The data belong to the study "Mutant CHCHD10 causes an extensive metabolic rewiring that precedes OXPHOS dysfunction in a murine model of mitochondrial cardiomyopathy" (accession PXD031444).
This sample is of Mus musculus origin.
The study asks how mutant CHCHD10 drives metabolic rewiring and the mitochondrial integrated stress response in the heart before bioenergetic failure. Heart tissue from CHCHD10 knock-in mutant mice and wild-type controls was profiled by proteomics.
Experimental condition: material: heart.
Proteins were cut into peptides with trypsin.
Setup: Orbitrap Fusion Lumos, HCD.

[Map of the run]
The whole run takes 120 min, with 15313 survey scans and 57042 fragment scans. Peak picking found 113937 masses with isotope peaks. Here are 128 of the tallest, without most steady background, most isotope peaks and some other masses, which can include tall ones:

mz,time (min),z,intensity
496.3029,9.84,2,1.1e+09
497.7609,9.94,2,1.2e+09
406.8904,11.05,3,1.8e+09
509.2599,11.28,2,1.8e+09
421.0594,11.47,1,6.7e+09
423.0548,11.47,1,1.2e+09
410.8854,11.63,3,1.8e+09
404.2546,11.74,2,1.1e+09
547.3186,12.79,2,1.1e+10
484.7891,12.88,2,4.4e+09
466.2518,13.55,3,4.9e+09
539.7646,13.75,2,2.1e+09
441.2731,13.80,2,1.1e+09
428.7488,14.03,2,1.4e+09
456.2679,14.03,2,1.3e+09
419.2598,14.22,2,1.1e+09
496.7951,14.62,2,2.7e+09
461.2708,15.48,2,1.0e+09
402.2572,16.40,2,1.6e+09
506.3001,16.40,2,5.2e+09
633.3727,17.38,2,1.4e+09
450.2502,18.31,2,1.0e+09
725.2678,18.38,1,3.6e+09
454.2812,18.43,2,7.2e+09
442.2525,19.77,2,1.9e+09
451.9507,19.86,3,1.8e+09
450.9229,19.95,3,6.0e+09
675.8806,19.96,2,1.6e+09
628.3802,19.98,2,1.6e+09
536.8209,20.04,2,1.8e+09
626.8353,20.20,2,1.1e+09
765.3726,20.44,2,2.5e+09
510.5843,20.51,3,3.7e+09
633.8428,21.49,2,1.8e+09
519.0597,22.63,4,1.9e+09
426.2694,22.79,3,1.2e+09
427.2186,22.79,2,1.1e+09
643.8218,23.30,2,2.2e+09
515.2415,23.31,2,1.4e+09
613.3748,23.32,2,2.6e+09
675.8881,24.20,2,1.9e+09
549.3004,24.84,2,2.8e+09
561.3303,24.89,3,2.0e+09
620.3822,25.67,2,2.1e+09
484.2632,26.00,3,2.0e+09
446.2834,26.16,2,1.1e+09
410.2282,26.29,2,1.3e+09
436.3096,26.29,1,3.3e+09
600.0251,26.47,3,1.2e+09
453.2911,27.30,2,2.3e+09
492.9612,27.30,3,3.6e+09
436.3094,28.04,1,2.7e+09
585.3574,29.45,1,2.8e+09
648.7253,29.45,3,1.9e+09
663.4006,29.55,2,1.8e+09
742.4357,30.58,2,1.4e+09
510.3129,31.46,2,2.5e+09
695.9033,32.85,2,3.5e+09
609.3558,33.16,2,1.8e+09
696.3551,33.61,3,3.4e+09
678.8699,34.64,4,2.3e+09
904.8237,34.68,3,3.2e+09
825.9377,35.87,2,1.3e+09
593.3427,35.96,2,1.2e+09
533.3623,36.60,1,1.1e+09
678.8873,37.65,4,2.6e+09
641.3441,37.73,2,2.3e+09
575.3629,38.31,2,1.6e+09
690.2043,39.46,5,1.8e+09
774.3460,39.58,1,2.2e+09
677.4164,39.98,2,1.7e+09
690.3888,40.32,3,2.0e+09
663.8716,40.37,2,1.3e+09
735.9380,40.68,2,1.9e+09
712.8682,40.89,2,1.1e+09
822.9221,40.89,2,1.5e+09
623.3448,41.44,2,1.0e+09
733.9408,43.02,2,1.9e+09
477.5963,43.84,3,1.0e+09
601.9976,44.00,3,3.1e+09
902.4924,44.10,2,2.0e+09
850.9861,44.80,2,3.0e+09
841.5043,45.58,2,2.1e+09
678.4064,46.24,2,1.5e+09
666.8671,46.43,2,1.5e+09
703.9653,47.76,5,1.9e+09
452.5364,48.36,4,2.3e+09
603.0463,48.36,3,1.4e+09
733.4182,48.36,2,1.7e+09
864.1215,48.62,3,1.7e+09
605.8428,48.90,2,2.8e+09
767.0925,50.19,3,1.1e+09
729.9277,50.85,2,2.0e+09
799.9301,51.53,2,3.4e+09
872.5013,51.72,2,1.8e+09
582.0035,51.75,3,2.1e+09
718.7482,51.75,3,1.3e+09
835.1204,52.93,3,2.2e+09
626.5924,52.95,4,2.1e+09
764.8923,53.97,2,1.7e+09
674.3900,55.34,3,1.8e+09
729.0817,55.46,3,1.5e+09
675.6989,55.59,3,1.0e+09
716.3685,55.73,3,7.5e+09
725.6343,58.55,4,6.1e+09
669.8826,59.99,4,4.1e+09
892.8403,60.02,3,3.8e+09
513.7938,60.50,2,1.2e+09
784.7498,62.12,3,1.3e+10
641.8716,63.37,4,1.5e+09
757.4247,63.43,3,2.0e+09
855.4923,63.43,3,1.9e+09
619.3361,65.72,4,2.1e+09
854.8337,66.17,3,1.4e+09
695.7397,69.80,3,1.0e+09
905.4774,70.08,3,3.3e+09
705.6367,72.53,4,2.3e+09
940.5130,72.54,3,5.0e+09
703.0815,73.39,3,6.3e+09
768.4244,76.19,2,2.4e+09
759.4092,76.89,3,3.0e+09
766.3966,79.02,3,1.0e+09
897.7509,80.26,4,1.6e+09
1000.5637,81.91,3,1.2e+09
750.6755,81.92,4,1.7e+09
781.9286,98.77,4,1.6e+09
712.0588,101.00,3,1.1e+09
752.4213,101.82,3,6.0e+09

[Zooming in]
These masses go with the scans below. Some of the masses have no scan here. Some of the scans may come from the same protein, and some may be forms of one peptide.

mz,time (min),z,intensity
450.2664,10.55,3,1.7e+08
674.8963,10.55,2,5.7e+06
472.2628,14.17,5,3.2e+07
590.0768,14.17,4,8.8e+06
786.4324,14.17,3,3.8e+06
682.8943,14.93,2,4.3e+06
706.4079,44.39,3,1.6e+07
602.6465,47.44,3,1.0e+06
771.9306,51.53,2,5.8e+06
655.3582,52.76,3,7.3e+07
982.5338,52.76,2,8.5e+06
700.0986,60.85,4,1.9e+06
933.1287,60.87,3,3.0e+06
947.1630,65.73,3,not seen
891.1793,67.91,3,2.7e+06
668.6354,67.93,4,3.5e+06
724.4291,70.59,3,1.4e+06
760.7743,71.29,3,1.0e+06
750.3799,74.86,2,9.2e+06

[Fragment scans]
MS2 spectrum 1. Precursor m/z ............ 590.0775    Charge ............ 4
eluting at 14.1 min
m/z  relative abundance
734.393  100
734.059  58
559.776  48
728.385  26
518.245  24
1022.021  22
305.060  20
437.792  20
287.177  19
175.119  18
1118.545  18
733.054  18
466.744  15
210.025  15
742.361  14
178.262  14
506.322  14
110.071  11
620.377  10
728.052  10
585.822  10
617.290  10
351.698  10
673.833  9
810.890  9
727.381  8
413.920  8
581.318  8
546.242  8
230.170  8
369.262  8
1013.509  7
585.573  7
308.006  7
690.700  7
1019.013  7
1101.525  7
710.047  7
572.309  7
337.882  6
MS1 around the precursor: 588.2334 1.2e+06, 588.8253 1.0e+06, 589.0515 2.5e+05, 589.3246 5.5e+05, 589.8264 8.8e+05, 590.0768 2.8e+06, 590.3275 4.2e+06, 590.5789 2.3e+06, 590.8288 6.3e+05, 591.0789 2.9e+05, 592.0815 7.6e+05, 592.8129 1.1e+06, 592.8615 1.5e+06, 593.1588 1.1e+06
Assignment: (+304.21)-K(+304.21)HHLDGETEEERIR
Probability correct: 0.99
Source protein: Glutathione S-transferase Mu 1 (Gstm1, P10649)
Peaks accounted for:
- y1, 175.119
- y4++, 287.177
- y5++, 351.698
- y7++, 466.744
- y9, 1118.545
- y9++, 559.776
- y10++, 617.290
- y11++, 673.833
- y12++, 742.361
- y13++, 810.890
- b1++, 369.262
- b2++, 437.792
- b3++, 506.322
- b3+++, 337.882
- b5++, 620.377
- b5+++, 413.920
- b12+++, 690.700
- y9-NH3, 1101.525
- parent-H2O++++, 585.573
- parent-NH3++++, 585.822
- imm H, 110.071

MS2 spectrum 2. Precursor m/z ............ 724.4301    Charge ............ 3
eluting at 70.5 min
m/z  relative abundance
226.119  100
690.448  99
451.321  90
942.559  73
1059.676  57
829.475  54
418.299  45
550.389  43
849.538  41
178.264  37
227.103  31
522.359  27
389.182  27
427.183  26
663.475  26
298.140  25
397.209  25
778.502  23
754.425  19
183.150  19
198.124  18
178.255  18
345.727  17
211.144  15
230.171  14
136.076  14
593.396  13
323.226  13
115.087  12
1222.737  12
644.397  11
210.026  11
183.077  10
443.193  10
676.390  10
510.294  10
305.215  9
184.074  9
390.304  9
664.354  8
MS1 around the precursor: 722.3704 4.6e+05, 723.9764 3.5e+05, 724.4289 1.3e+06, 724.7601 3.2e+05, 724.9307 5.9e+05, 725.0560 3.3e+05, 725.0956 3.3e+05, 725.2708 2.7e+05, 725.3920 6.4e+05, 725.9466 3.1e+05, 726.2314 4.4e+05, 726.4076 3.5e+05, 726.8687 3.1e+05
Assignment: (+304.21)-LPEGQLPEAELPAAK(+304.21)
Probability correct: 0.90
Source protein: AHNAK nucleoprotein 2 (Ahnak2, A0A7N9VR94)
Peaks accounted for:
- y1, 451.321
- y2, 522.359
- y3, 593.396
- y4, 690.448
- y4++, 345.727
- b1, 418.299
- b3, 644.397
- b5, 829.475
- b6, 942.559
- a1, 390.304
- int(PEA), 298.140
- int(PEAE), 427.183
- tag ion, 305.215

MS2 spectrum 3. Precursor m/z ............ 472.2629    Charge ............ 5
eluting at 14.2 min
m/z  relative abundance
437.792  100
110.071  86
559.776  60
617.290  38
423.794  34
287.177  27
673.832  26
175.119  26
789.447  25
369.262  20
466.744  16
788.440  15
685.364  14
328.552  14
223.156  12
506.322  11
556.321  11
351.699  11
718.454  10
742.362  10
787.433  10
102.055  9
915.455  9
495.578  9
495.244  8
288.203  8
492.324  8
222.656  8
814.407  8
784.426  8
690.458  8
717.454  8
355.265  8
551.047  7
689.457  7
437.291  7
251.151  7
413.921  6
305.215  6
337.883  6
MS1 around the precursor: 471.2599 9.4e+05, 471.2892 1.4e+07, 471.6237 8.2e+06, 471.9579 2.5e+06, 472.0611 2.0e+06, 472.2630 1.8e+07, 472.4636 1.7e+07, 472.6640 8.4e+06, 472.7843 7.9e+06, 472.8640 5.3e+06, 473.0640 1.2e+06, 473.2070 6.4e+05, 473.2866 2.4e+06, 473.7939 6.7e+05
Same neutral mass as scan 1, at another charge and at about the same time. Recurring here: that scan's y1, y4++, y5++, y7++, y9++, y10++, y11++ and y12++.
Assignment: (+304.21)-K(+304.21)HHLDGETEEERIR
Probability correct: 0.99
Source protein: Glutathione S-transferase Mu 1 (Gstm1, P10649)
Peaks accounted for:
- y1, 175.119
- y2, 288.203
- y3++, 222.656
- y4++, 287.177
- y5++, 351.699
- y7++, 466.744
- y9++, 559.776
- y10++, 617.290
- y11++, 673.832
- y12++, 742.362
- y12+++, 495.244
- b1++, 369.262
- b2++, 437.792
- b3++, 506.322
- b3+++, 337.883
- b5+++, 413.921
- y4-NH3, 556.321
- y5-NH3, 685.364
- y6-NH3, 814.407
- y7-NH3, 915.455
- int(HL-CO), 223.156
- int(HL), 251.151
- imm E, 102.055
- imm H, 110.071
- tag ion, 305.215
- y12+++ iso1, 495.578

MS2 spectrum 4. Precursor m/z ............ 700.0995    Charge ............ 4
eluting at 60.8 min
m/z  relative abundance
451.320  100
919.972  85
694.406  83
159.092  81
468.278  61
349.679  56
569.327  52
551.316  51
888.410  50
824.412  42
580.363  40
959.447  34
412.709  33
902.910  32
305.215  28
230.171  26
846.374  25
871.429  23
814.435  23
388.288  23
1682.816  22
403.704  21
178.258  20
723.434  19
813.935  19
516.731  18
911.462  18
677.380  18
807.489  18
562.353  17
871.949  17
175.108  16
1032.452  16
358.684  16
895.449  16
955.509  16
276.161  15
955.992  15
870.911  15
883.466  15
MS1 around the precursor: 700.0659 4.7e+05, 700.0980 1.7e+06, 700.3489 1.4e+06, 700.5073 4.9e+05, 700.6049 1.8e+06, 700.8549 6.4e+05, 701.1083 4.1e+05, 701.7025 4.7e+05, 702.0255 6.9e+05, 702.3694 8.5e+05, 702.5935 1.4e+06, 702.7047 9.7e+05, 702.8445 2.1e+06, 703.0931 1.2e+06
Assignment: (+304.21)-YTM(+15.99)GDAPDFDRSQWLNEK(+304.21)
Probability correct: 0.99
Source protein: Glutathione S-transferase Mu 1 (Gstm1, P10649)
Peaks accounted for:
- y1, 451.320
- y2, 580.363
- y3, 694.406
- y4, 807.489
- y10++, 813.935
- y12++, 919.972
- b1, 468.278
- b2, 569.327
- b5, 888.410
- b6, 959.447
- b13++, 902.910
- y2-H2O, 562.353
- y3-NH3, 677.380
- y12-NH3++, 911.462
- b2-H2O, 551.316
- b5-CH4SO, 824.412
- b6-CH4SO, 895.449
- imm W, 159.092
- tag ion, 305.215
- y10++ iso1, 814.435

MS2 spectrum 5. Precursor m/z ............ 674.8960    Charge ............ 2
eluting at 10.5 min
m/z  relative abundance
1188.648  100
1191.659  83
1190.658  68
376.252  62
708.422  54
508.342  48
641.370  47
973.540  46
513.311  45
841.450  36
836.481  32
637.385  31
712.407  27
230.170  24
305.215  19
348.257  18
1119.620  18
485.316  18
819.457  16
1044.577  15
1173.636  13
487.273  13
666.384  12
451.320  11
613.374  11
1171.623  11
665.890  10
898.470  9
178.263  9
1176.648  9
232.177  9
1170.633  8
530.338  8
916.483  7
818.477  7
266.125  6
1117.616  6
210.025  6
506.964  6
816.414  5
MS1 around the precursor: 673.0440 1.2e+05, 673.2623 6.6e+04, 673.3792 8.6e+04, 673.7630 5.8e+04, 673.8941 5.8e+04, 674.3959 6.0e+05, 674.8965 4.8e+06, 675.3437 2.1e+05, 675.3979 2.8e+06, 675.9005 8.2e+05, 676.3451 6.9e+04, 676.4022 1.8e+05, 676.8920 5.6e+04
Assignment: (+304.21)-AHQAEGK(+304.21)
Probability correct: 0.99
Source protein: Peroxiredoxin-5, mitochondrial (Prdx5, P99029)
Peaks accounted for:
- y1, 451.320
- y2, 508.342
- y3, 637.385
- y4, 708.422
- y5, 836.481
- y6, 973.540
- y6++, 487.273
- b1, 376.252
- b2, 513.311
- b3, 641.370
- b4, 712.407
- b5, 841.450
- b6, 898.470
- y5-H2O, 818.477
- y5-NH3, 819.457
- a1, 348.257
- a2, 485.316
- a3, 613.374
- parent-H2O++, 665.890
- parent-NH3++, 666.384
- int(HQ), 266.125
- tag ion, 305.215

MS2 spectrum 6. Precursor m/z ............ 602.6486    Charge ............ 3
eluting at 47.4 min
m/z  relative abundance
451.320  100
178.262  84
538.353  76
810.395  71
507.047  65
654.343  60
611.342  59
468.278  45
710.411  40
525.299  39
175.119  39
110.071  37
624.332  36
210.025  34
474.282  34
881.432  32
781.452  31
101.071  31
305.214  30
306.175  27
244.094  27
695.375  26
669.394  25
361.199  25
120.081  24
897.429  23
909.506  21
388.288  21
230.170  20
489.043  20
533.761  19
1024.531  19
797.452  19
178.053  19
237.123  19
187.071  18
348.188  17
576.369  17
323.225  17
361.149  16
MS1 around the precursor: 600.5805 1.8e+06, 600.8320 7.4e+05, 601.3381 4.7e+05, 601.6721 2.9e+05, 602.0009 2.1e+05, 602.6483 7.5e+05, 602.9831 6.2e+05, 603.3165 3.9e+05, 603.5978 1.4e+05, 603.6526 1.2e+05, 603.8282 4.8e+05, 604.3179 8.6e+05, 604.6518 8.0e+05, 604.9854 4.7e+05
Assignment: (+304.21)-YGEQDQAVHLWR
Probability correct: 0.99
Source protein: Protein NipSnap homolog 2 (Nipsnap2, O55126) (or a close relative)
Peaks accounted for:
- y1, 175.119
- y2, 361.199
- y3, 474.282
- y4, 611.342
- y4++, 306.175
- y5, 710.411
- y6, 781.452
- y7, 909.506
- y8, 1024.531
- b1, 468.278
- b2, 525.299
- b3, 654.343
- b5, 897.429
- imm Q, 101.071
- imm H, 110.071
- tag ion, 305.214

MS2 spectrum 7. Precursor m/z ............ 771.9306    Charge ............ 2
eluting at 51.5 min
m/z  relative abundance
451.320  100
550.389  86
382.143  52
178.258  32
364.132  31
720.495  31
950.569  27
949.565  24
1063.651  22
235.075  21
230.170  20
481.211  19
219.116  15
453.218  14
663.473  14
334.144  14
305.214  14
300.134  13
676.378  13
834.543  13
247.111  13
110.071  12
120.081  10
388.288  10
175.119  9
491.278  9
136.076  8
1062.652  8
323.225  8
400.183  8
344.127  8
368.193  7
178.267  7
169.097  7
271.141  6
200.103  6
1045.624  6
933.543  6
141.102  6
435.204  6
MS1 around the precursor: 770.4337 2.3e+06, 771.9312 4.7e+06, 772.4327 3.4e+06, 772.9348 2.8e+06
Assignment: FSM(+15.99)VIDNGIVK(+304.21)
Probability correct: 0.99
Source protein: Peroxiredoxin-5, mitochondrial (Prdx5, P99029)
Peaks accounted for:
- y1, 451.320
- y2, 550.389
- y3, 663.473
- y4, 720.495
- y5, 834.543
- y6, 949.565
- y7, 1062.652
- b3, 382.143
- b4, 481.211
- y7-NH3, 1045.624
- b3-H2O, 364.132
- a4, 453.218
- int(M(+15.99)V-CO), 219.116
- int(SM(+15.99)), 235.075
- int(M(+15.99)V), 247.111
- int(SM(+15.99)V), 334.144
- int(IDNG), 400.183
- imm F, 120.081
- tag ion, 305.214
- y6 iso1, 950.569

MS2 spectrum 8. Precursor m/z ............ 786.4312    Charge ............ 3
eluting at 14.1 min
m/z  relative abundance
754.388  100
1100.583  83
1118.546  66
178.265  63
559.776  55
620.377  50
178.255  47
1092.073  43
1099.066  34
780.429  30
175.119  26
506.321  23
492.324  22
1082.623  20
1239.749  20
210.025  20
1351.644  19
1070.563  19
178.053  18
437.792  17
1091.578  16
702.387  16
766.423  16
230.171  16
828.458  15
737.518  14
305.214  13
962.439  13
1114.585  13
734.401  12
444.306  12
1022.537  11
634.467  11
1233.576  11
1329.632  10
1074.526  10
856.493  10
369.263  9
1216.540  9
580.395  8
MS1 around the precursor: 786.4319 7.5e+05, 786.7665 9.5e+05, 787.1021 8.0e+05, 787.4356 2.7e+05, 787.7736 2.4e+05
Same neutral mass as scan 3, in a different charge state and at about the same time. Recurring here: scan 3's b1++, b2++, b3++, y1 and y9++.
Assignment: (+304.21)-K(+304.21)HHLDGETEEERIR
Probability correct: 0.99
Source protein: Glutathione S-transferase Mu 1 (Gstm1, P10649)
Peaks accounted for:
- y1, 175.119
- y3, 444.306
- y5, 702.387
- y9, 1118.546
- y9++, 559.776
- y10, 1233.576
- b1, 737.518
- b1++, 369.263
- b2++, 437.792
- b3++, 506.321
- b5, 1239.749
- b5++, 620.377
- b9++, 828.458
- y10-NH3, 1216.540
- y11-NH3, 1329.632
- parent-H2O+++, 780.429
- tag ion, 305.214

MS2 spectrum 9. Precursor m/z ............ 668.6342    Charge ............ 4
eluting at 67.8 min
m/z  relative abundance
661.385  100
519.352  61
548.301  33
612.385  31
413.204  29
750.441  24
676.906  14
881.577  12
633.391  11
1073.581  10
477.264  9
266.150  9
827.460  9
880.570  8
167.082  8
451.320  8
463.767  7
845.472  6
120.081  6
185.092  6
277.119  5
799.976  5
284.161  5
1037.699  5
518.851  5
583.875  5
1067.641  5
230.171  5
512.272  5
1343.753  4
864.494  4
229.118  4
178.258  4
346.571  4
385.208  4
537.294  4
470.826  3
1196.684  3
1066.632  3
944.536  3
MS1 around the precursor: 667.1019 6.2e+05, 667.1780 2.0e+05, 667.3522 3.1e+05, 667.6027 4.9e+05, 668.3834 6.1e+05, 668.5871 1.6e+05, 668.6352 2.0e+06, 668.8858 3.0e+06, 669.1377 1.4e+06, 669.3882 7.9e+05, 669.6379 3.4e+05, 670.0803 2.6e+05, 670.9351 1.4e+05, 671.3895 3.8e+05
Assignment: (+304.21)-GDAIPSVEVFEGEPGK(+304.21)K(+304.21)
Probability correct: 0.99
Source protein: Peroxiredoxin-5, mitochondrial (Prdx5, P99029)
Peaks accounted for:
- y1, 451.320
- y3++, 470.826
- y4, 1037.699
- y4++, 519.352
- y4+++, 346.571
- y5++, 583.875
- y6++, 612.385
- y7++, 676.906
- y8++, 750.441
- y9++, 799.976
- y10++, 864.494
- b2, 477.264
- b3, 548.301
- b4, 661.385
- b6, 845.472
- b7, 944.536
- b8, 1073.581
- b6-H2O, 827.460
- a4, 633.391
- int(PS-H2O), 167.082
- int(PS), 185.092
- int(VE), 229.118
- int(PSV-H2O), 266.150
- int(FE), 277.119
- int(PSV), 284.161
- int(PSVE), 413.204
- int(PSVEV), 512.272
- imm F, 120.081

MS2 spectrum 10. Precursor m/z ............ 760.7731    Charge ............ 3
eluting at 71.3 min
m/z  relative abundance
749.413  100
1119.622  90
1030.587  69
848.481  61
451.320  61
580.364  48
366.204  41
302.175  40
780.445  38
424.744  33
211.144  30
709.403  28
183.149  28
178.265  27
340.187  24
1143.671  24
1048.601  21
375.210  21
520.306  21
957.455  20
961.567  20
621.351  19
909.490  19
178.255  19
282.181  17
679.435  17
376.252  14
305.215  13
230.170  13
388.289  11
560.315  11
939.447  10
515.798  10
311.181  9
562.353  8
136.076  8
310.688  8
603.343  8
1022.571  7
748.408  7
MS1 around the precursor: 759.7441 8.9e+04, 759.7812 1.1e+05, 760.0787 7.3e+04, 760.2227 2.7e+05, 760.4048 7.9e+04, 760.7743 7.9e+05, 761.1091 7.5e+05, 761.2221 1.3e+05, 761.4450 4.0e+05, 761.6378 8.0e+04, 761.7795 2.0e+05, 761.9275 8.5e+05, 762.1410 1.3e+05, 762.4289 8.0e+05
Assignment: (+304.21)-SQTQVISIPLEAEEK(+304.21)
Probability correct: 0.99
Source protein: AHNAK nucleoprotein 2 (Ahnak2, A0A7N9VR94)
Peaks accounted for:
- y1, 451.320
- y2, 580.364
- y3, 709.403
- y4, 780.445
- y5, 909.490
- y6, 1022.571
- y7, 1119.622
- y7++, 560.315
- b2, 520.306
- b3, 621.351
- b4, 749.413
- b5, 848.481
- b6, 961.567
- b7, 1048.601
- y2-H2O, 562.353
- b3-H2O, 603.343
- b7-H2O, 1030.587
- b8-H2O, 1143.671
- int(IP-CO), 183.149
- int(IP), 211.144
- int(PLE), 340.187
- tag ion, 305.215

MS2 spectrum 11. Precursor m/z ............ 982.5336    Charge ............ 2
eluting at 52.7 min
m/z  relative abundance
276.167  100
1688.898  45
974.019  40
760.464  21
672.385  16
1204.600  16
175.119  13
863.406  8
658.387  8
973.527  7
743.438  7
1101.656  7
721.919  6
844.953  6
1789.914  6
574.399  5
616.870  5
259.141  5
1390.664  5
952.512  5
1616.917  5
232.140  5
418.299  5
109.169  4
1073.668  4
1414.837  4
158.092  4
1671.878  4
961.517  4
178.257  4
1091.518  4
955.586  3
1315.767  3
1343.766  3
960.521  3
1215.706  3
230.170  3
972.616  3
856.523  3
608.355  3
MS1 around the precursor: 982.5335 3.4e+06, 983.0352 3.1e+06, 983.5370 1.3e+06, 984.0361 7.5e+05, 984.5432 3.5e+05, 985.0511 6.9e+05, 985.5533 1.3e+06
Assignment: (+304.21)-IRADIVENQVMDTR
Probability correct: 0.99
Source protein: Glutathione S-transferase Mu 1 (Gstm1, P10649)
Peaks accounted for:
- y1, 175.119
- y2, 276.167
- y7, 863.406
- y9, 1091.518
- y10, 1204.600
- y12, 1390.664
- b1, 418.299
- b2, 574.399
- b4, 760.464
- b6, 972.616
- b7, 1101.656
- b8, 1215.706
- b8++, 608.355
- b9, 1343.766
- b9++, 672.385
- b10++, 721.919
- b12, 1688.898
- b12++, 844.953
- y1-NH3, 158.092
- y2-NH3, 259.141
- b4-NH3, 743.438
- b5-NH3, 856.523
- b6-NH3, 955.586
- b12-NH3, 1671.878
- a7, 1073.668
- a9, 1315.767
- parent-H2O++, 973.527
- parent-NH3++, 974.019

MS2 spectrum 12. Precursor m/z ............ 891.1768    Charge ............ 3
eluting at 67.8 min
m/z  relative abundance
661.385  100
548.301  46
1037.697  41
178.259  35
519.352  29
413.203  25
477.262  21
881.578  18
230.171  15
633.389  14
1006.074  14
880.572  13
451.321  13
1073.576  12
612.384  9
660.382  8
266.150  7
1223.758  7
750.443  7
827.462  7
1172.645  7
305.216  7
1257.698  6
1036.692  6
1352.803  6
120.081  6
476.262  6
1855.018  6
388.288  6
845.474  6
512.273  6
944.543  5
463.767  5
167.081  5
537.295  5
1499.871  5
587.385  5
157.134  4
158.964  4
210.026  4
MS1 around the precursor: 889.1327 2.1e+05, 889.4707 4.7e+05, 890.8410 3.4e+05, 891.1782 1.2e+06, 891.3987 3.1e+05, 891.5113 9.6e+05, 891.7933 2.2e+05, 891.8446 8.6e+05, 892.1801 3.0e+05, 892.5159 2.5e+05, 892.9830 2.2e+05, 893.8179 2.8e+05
The same neutral mass as scan 9, in a different charge state and at about the same time. Recurring here: scan 9's b6, b7, b8, y1, y4, y4++, y6++ and y8++.
Assignment: (+304.21)-GDAIPSVEVFEGEPGK(+304.21)K(+304.21)
Probability correct: 0.99
Source protein: Peroxiredoxin-5, mitochondrial (Prdx5, P99029)
Peaks accounted for:
- y1, 451.321
- y4, 1037.697
- y4++, 519.352
- y6, 1223.758
- y6++, 612.384
- y7, 1352.803
- y8, 1499.871
- y8++, 750.443
- y13++, 1006.074
- b2, 477.262
- b3, 548.301
- b4, 661.385
- b6, 845.474
- b7, 944.543
- b8, 1073.576
- b9, 1172.645
- b6-H2O, 827.462
- a4, 633.389
- int(PSVE), 413.203
- int(PSVEV), 512.273
- int(PGK(+304.21)), 587.385
- imm F, 120.081
- tag ion, 305.216

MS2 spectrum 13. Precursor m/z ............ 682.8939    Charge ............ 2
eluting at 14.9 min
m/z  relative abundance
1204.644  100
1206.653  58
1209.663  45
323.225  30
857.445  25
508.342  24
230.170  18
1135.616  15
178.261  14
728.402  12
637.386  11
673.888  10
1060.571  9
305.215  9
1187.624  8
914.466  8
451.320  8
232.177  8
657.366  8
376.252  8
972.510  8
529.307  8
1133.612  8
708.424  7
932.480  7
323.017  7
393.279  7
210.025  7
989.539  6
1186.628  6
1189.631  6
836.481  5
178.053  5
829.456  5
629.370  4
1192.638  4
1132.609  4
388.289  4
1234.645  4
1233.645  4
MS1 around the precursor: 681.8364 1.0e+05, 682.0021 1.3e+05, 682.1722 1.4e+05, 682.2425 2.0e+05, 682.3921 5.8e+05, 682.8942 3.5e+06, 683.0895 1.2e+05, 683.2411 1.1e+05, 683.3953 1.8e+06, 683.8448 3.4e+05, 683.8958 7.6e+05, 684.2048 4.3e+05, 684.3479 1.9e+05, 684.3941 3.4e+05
Relative to scan 5, this peptide measures about 16.00 Da heavier. Recurring here: that scan's b1, y1, y2, y3, y4 and y5. Moved by the same mass: that scan's b2 to 529.307, b3 to 657.366, b4 to 728.402, b5 to 857.445, b6 to 914.466.
Assignment: (+304.21)-AH(+15.99)QAEGK(+304.21)
Probability correct: 0.90
Source protein: Peroxiredoxin-5, mitochondrial (Prdx5, P99029)
Peaks accounted for:
- y1, 451.320
- y2, 508.342
- y3, 637.386
- y4, 708.424
- y5, 836.481
- y6, 989.539
- b1, 376.252
- b2, 529.307
- b3, 657.366
- b4, 728.402
- b5, 857.445
- b6, 914.466
- y6-NH3, 972.510
- a3, 629.370
- parent-H2O++, 673.888
- tag ion, 305.215

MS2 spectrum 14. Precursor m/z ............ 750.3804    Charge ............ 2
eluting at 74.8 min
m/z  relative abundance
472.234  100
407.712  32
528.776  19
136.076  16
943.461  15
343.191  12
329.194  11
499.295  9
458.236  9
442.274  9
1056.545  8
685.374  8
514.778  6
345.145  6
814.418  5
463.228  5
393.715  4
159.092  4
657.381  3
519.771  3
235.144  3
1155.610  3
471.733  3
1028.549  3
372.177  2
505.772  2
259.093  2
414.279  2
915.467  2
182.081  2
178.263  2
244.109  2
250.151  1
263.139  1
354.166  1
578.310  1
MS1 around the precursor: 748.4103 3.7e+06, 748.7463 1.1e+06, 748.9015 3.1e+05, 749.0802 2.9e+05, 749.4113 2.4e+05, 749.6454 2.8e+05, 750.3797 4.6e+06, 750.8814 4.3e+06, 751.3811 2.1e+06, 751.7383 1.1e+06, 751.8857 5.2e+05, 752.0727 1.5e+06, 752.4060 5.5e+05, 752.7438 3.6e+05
Assignment: (+304.21)-HGWEELVYY
Probability correct: 0.99
Source protein: Protein NipSnap homolog 2 (Nipsnap2, O55126)
Peaks accounted for:
- y1, 182.081
- y2, 345.145
- b1, 442.274
- b2, 499.295
- b3, 685.374
- b4, 814.418
- b4++, 407.712
- b5, 943.461
- b5++, 472.234
- b6, 1056.545
- b6++, 528.776
- b7, 1155.610
- b7++, 578.310
- b5-H2O++, 463.228
- b6-H2O++, 519.771
- a1, 414.279
- a3, 657.381
- a5, 915.467
- a6, 1028.549
- int(VY-CO), 235.144
- int(GW), 244.109
- int(EE), 259.093
- int(VY), 263.139
- int(EEL-H2O), 354.166
- int(EEL), 372.177
- imm Y, 136.076
- imm W, 159.092

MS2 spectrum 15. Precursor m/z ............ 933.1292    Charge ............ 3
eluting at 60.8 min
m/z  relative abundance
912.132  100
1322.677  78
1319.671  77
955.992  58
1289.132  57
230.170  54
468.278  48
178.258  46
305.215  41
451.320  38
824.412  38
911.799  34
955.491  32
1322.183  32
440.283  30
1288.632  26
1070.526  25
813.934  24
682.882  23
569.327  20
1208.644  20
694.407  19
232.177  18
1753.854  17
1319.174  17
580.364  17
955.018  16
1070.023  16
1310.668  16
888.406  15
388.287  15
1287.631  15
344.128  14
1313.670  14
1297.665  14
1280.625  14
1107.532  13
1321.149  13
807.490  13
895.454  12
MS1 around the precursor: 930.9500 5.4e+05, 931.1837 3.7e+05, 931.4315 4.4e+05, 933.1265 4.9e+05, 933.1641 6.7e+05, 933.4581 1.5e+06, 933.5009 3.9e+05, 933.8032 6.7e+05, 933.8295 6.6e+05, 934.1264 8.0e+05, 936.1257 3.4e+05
The same neutral mass as scan 4, in a different charge state and at about the same time. Shared peaks include scan 4's b1, b2, b5, y1, y2, y3, y4 and y10++.
Assignment: (+304.21)-YTM(+15.99)GDAPDFDRSQWLNEK(+304.21)
Probability correct: 0.99
Source protein: Glutathione S-transferase Mu 1 (Gstm1, P10649)
Peaks accounted for:
- y1, 451.320
- y2, 580.364
- y3, 694.407
- y4, 807.490
- y8++, 682.882
- y10++, 813.934
- y13++, 955.491
- b1, 468.278
- b2, 569.327
- b5, 888.406
- b5-CH4SO, 824.412
- b6-CH4SO, 895.454
- b8-CH4SO, 1107.532
- a1, 440.283
- parent-CH4SO+++, 911.799
- tag ion, 305.215
- parent-CH4SO+++ iso1, 912.132
- y13++ iso1, 955.992

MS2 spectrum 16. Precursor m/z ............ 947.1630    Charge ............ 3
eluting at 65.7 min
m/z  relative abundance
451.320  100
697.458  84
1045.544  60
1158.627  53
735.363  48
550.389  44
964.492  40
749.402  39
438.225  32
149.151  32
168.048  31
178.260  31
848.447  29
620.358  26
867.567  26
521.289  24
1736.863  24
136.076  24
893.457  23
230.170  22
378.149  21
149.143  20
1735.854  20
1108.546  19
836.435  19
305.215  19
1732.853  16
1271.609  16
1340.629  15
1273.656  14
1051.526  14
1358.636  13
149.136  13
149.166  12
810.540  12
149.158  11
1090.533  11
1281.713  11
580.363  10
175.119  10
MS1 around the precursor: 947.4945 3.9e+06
Assignment: (+304.21)-TDVESGASGYSVTGGGDQGIFVK(+304.21)
Probability correct: 0.99
Source protein: AHNAK nucleoprotein 2 (Ahnak2, A0A7N9VR94)
Peaks accounted for:
- y1, 451.320
- y2, 550.389
- y3, 697.458
- y4, 810.540
- y5, 867.567
- y10, 1281.713
- b2, 521.289
- b3, 620.358
- b4, 749.402
- b5, 836.435
- b6, 893.457
- b7, 964.492
- b8, 1051.526
- b9, 1108.546
- b10, 1271.609
- b11, 1358.636
- b9-H2O, 1090.533
- b11-H2O, 1340.629
- imm Y, 136.076
- tag ion, 305.215

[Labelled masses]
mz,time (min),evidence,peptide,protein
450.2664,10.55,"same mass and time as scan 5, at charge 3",(+304.21)-AHQAEGK(+304.21),Prdx5
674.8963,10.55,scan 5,(+304.21)-AHQAEGK(+304.21),Prdx5
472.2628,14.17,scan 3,(+304.21)-K(+304.21)HHLDGETEEERIR,Gstm1
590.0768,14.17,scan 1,(+304.21)-K(+304.21)HHLDGETEEERIR,Gstm1
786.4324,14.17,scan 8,(+304.21)-K(+304.21)HHLDGETEEERIR,Gstm1
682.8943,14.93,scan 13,(+304.21)-AH(+15.99)QAEGK(+304.21),Prdx5
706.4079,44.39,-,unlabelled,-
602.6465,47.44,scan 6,(+304.21)-YGEQDQAVHLWR,Nipsnap2 (or a close relative)
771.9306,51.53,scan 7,FSM(+15.99)VIDNGIVK(+304.21),Prdx5
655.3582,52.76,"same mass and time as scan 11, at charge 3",(+304.21)-IRADIVENQVMDTR,Gstm1
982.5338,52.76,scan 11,(+304.21)-IRADIVENQVMDTR,Gstm1
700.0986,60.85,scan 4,(+304.21)-YTM(+15.99)GDAPDFDRSQWLNEK(+304.21),Gstm1
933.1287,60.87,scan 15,(+304.21)-YTM(+15.99)GDAPDFDRSQWLNEK(+304.21),Gstm1
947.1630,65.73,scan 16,(+304.21)-TDVESGASGYSVTGGGDQGIFVK(+304.21),Ahnak2
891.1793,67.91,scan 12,(+304.21)-GDAIPSVEVFEGEPGK(+304.21)K(+304.21),Prdx5
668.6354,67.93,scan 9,(+304.21)-GDAIPSVEVFEGEPGK(+304.21)K(+304.21),Prdx5
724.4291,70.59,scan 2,(+304.21)-LPEGQLPEAELPAAK(+304.21),Ahnak2
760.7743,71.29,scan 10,(+304.21)-SQTQVISIPLEAEEK(+304.21),Ahnak2
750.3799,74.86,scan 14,(+304.21)-HGWEELVYY,Nipsnap2

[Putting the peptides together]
- Scans 1, 3, 4, 8, 11 and 15: 3 peptides of Glutathione S-transferase Mu 1 (Gstm1, P10649). These scans cover residues 33-50 and 83-108 of its 218 residues.
- Scans 2, 10 and 16: 3 peptides of AHNAK nucleoprotein 2 (Ahnak2, A0A7N9VR94). These scans cover residues 113-135, 1600-1614 and 2947-2961 of its 3501 residues.
- Scans 5, 7, 9, 12 and 13: 3 peptides of Peroxiredoxin-5, mitochondrial (Prdx5, P99029). These scans cover residues 55-71, 136-142 and 177-187 of its 210 residues.
- Scans 6 and 14: 2 peptides of Protein NipSnap homolog 2 (Nipsnap2, O55126). These scans cover residues 113-124 and 251-259 of its 281 residues. 1 of the peptides could also come from a close relative.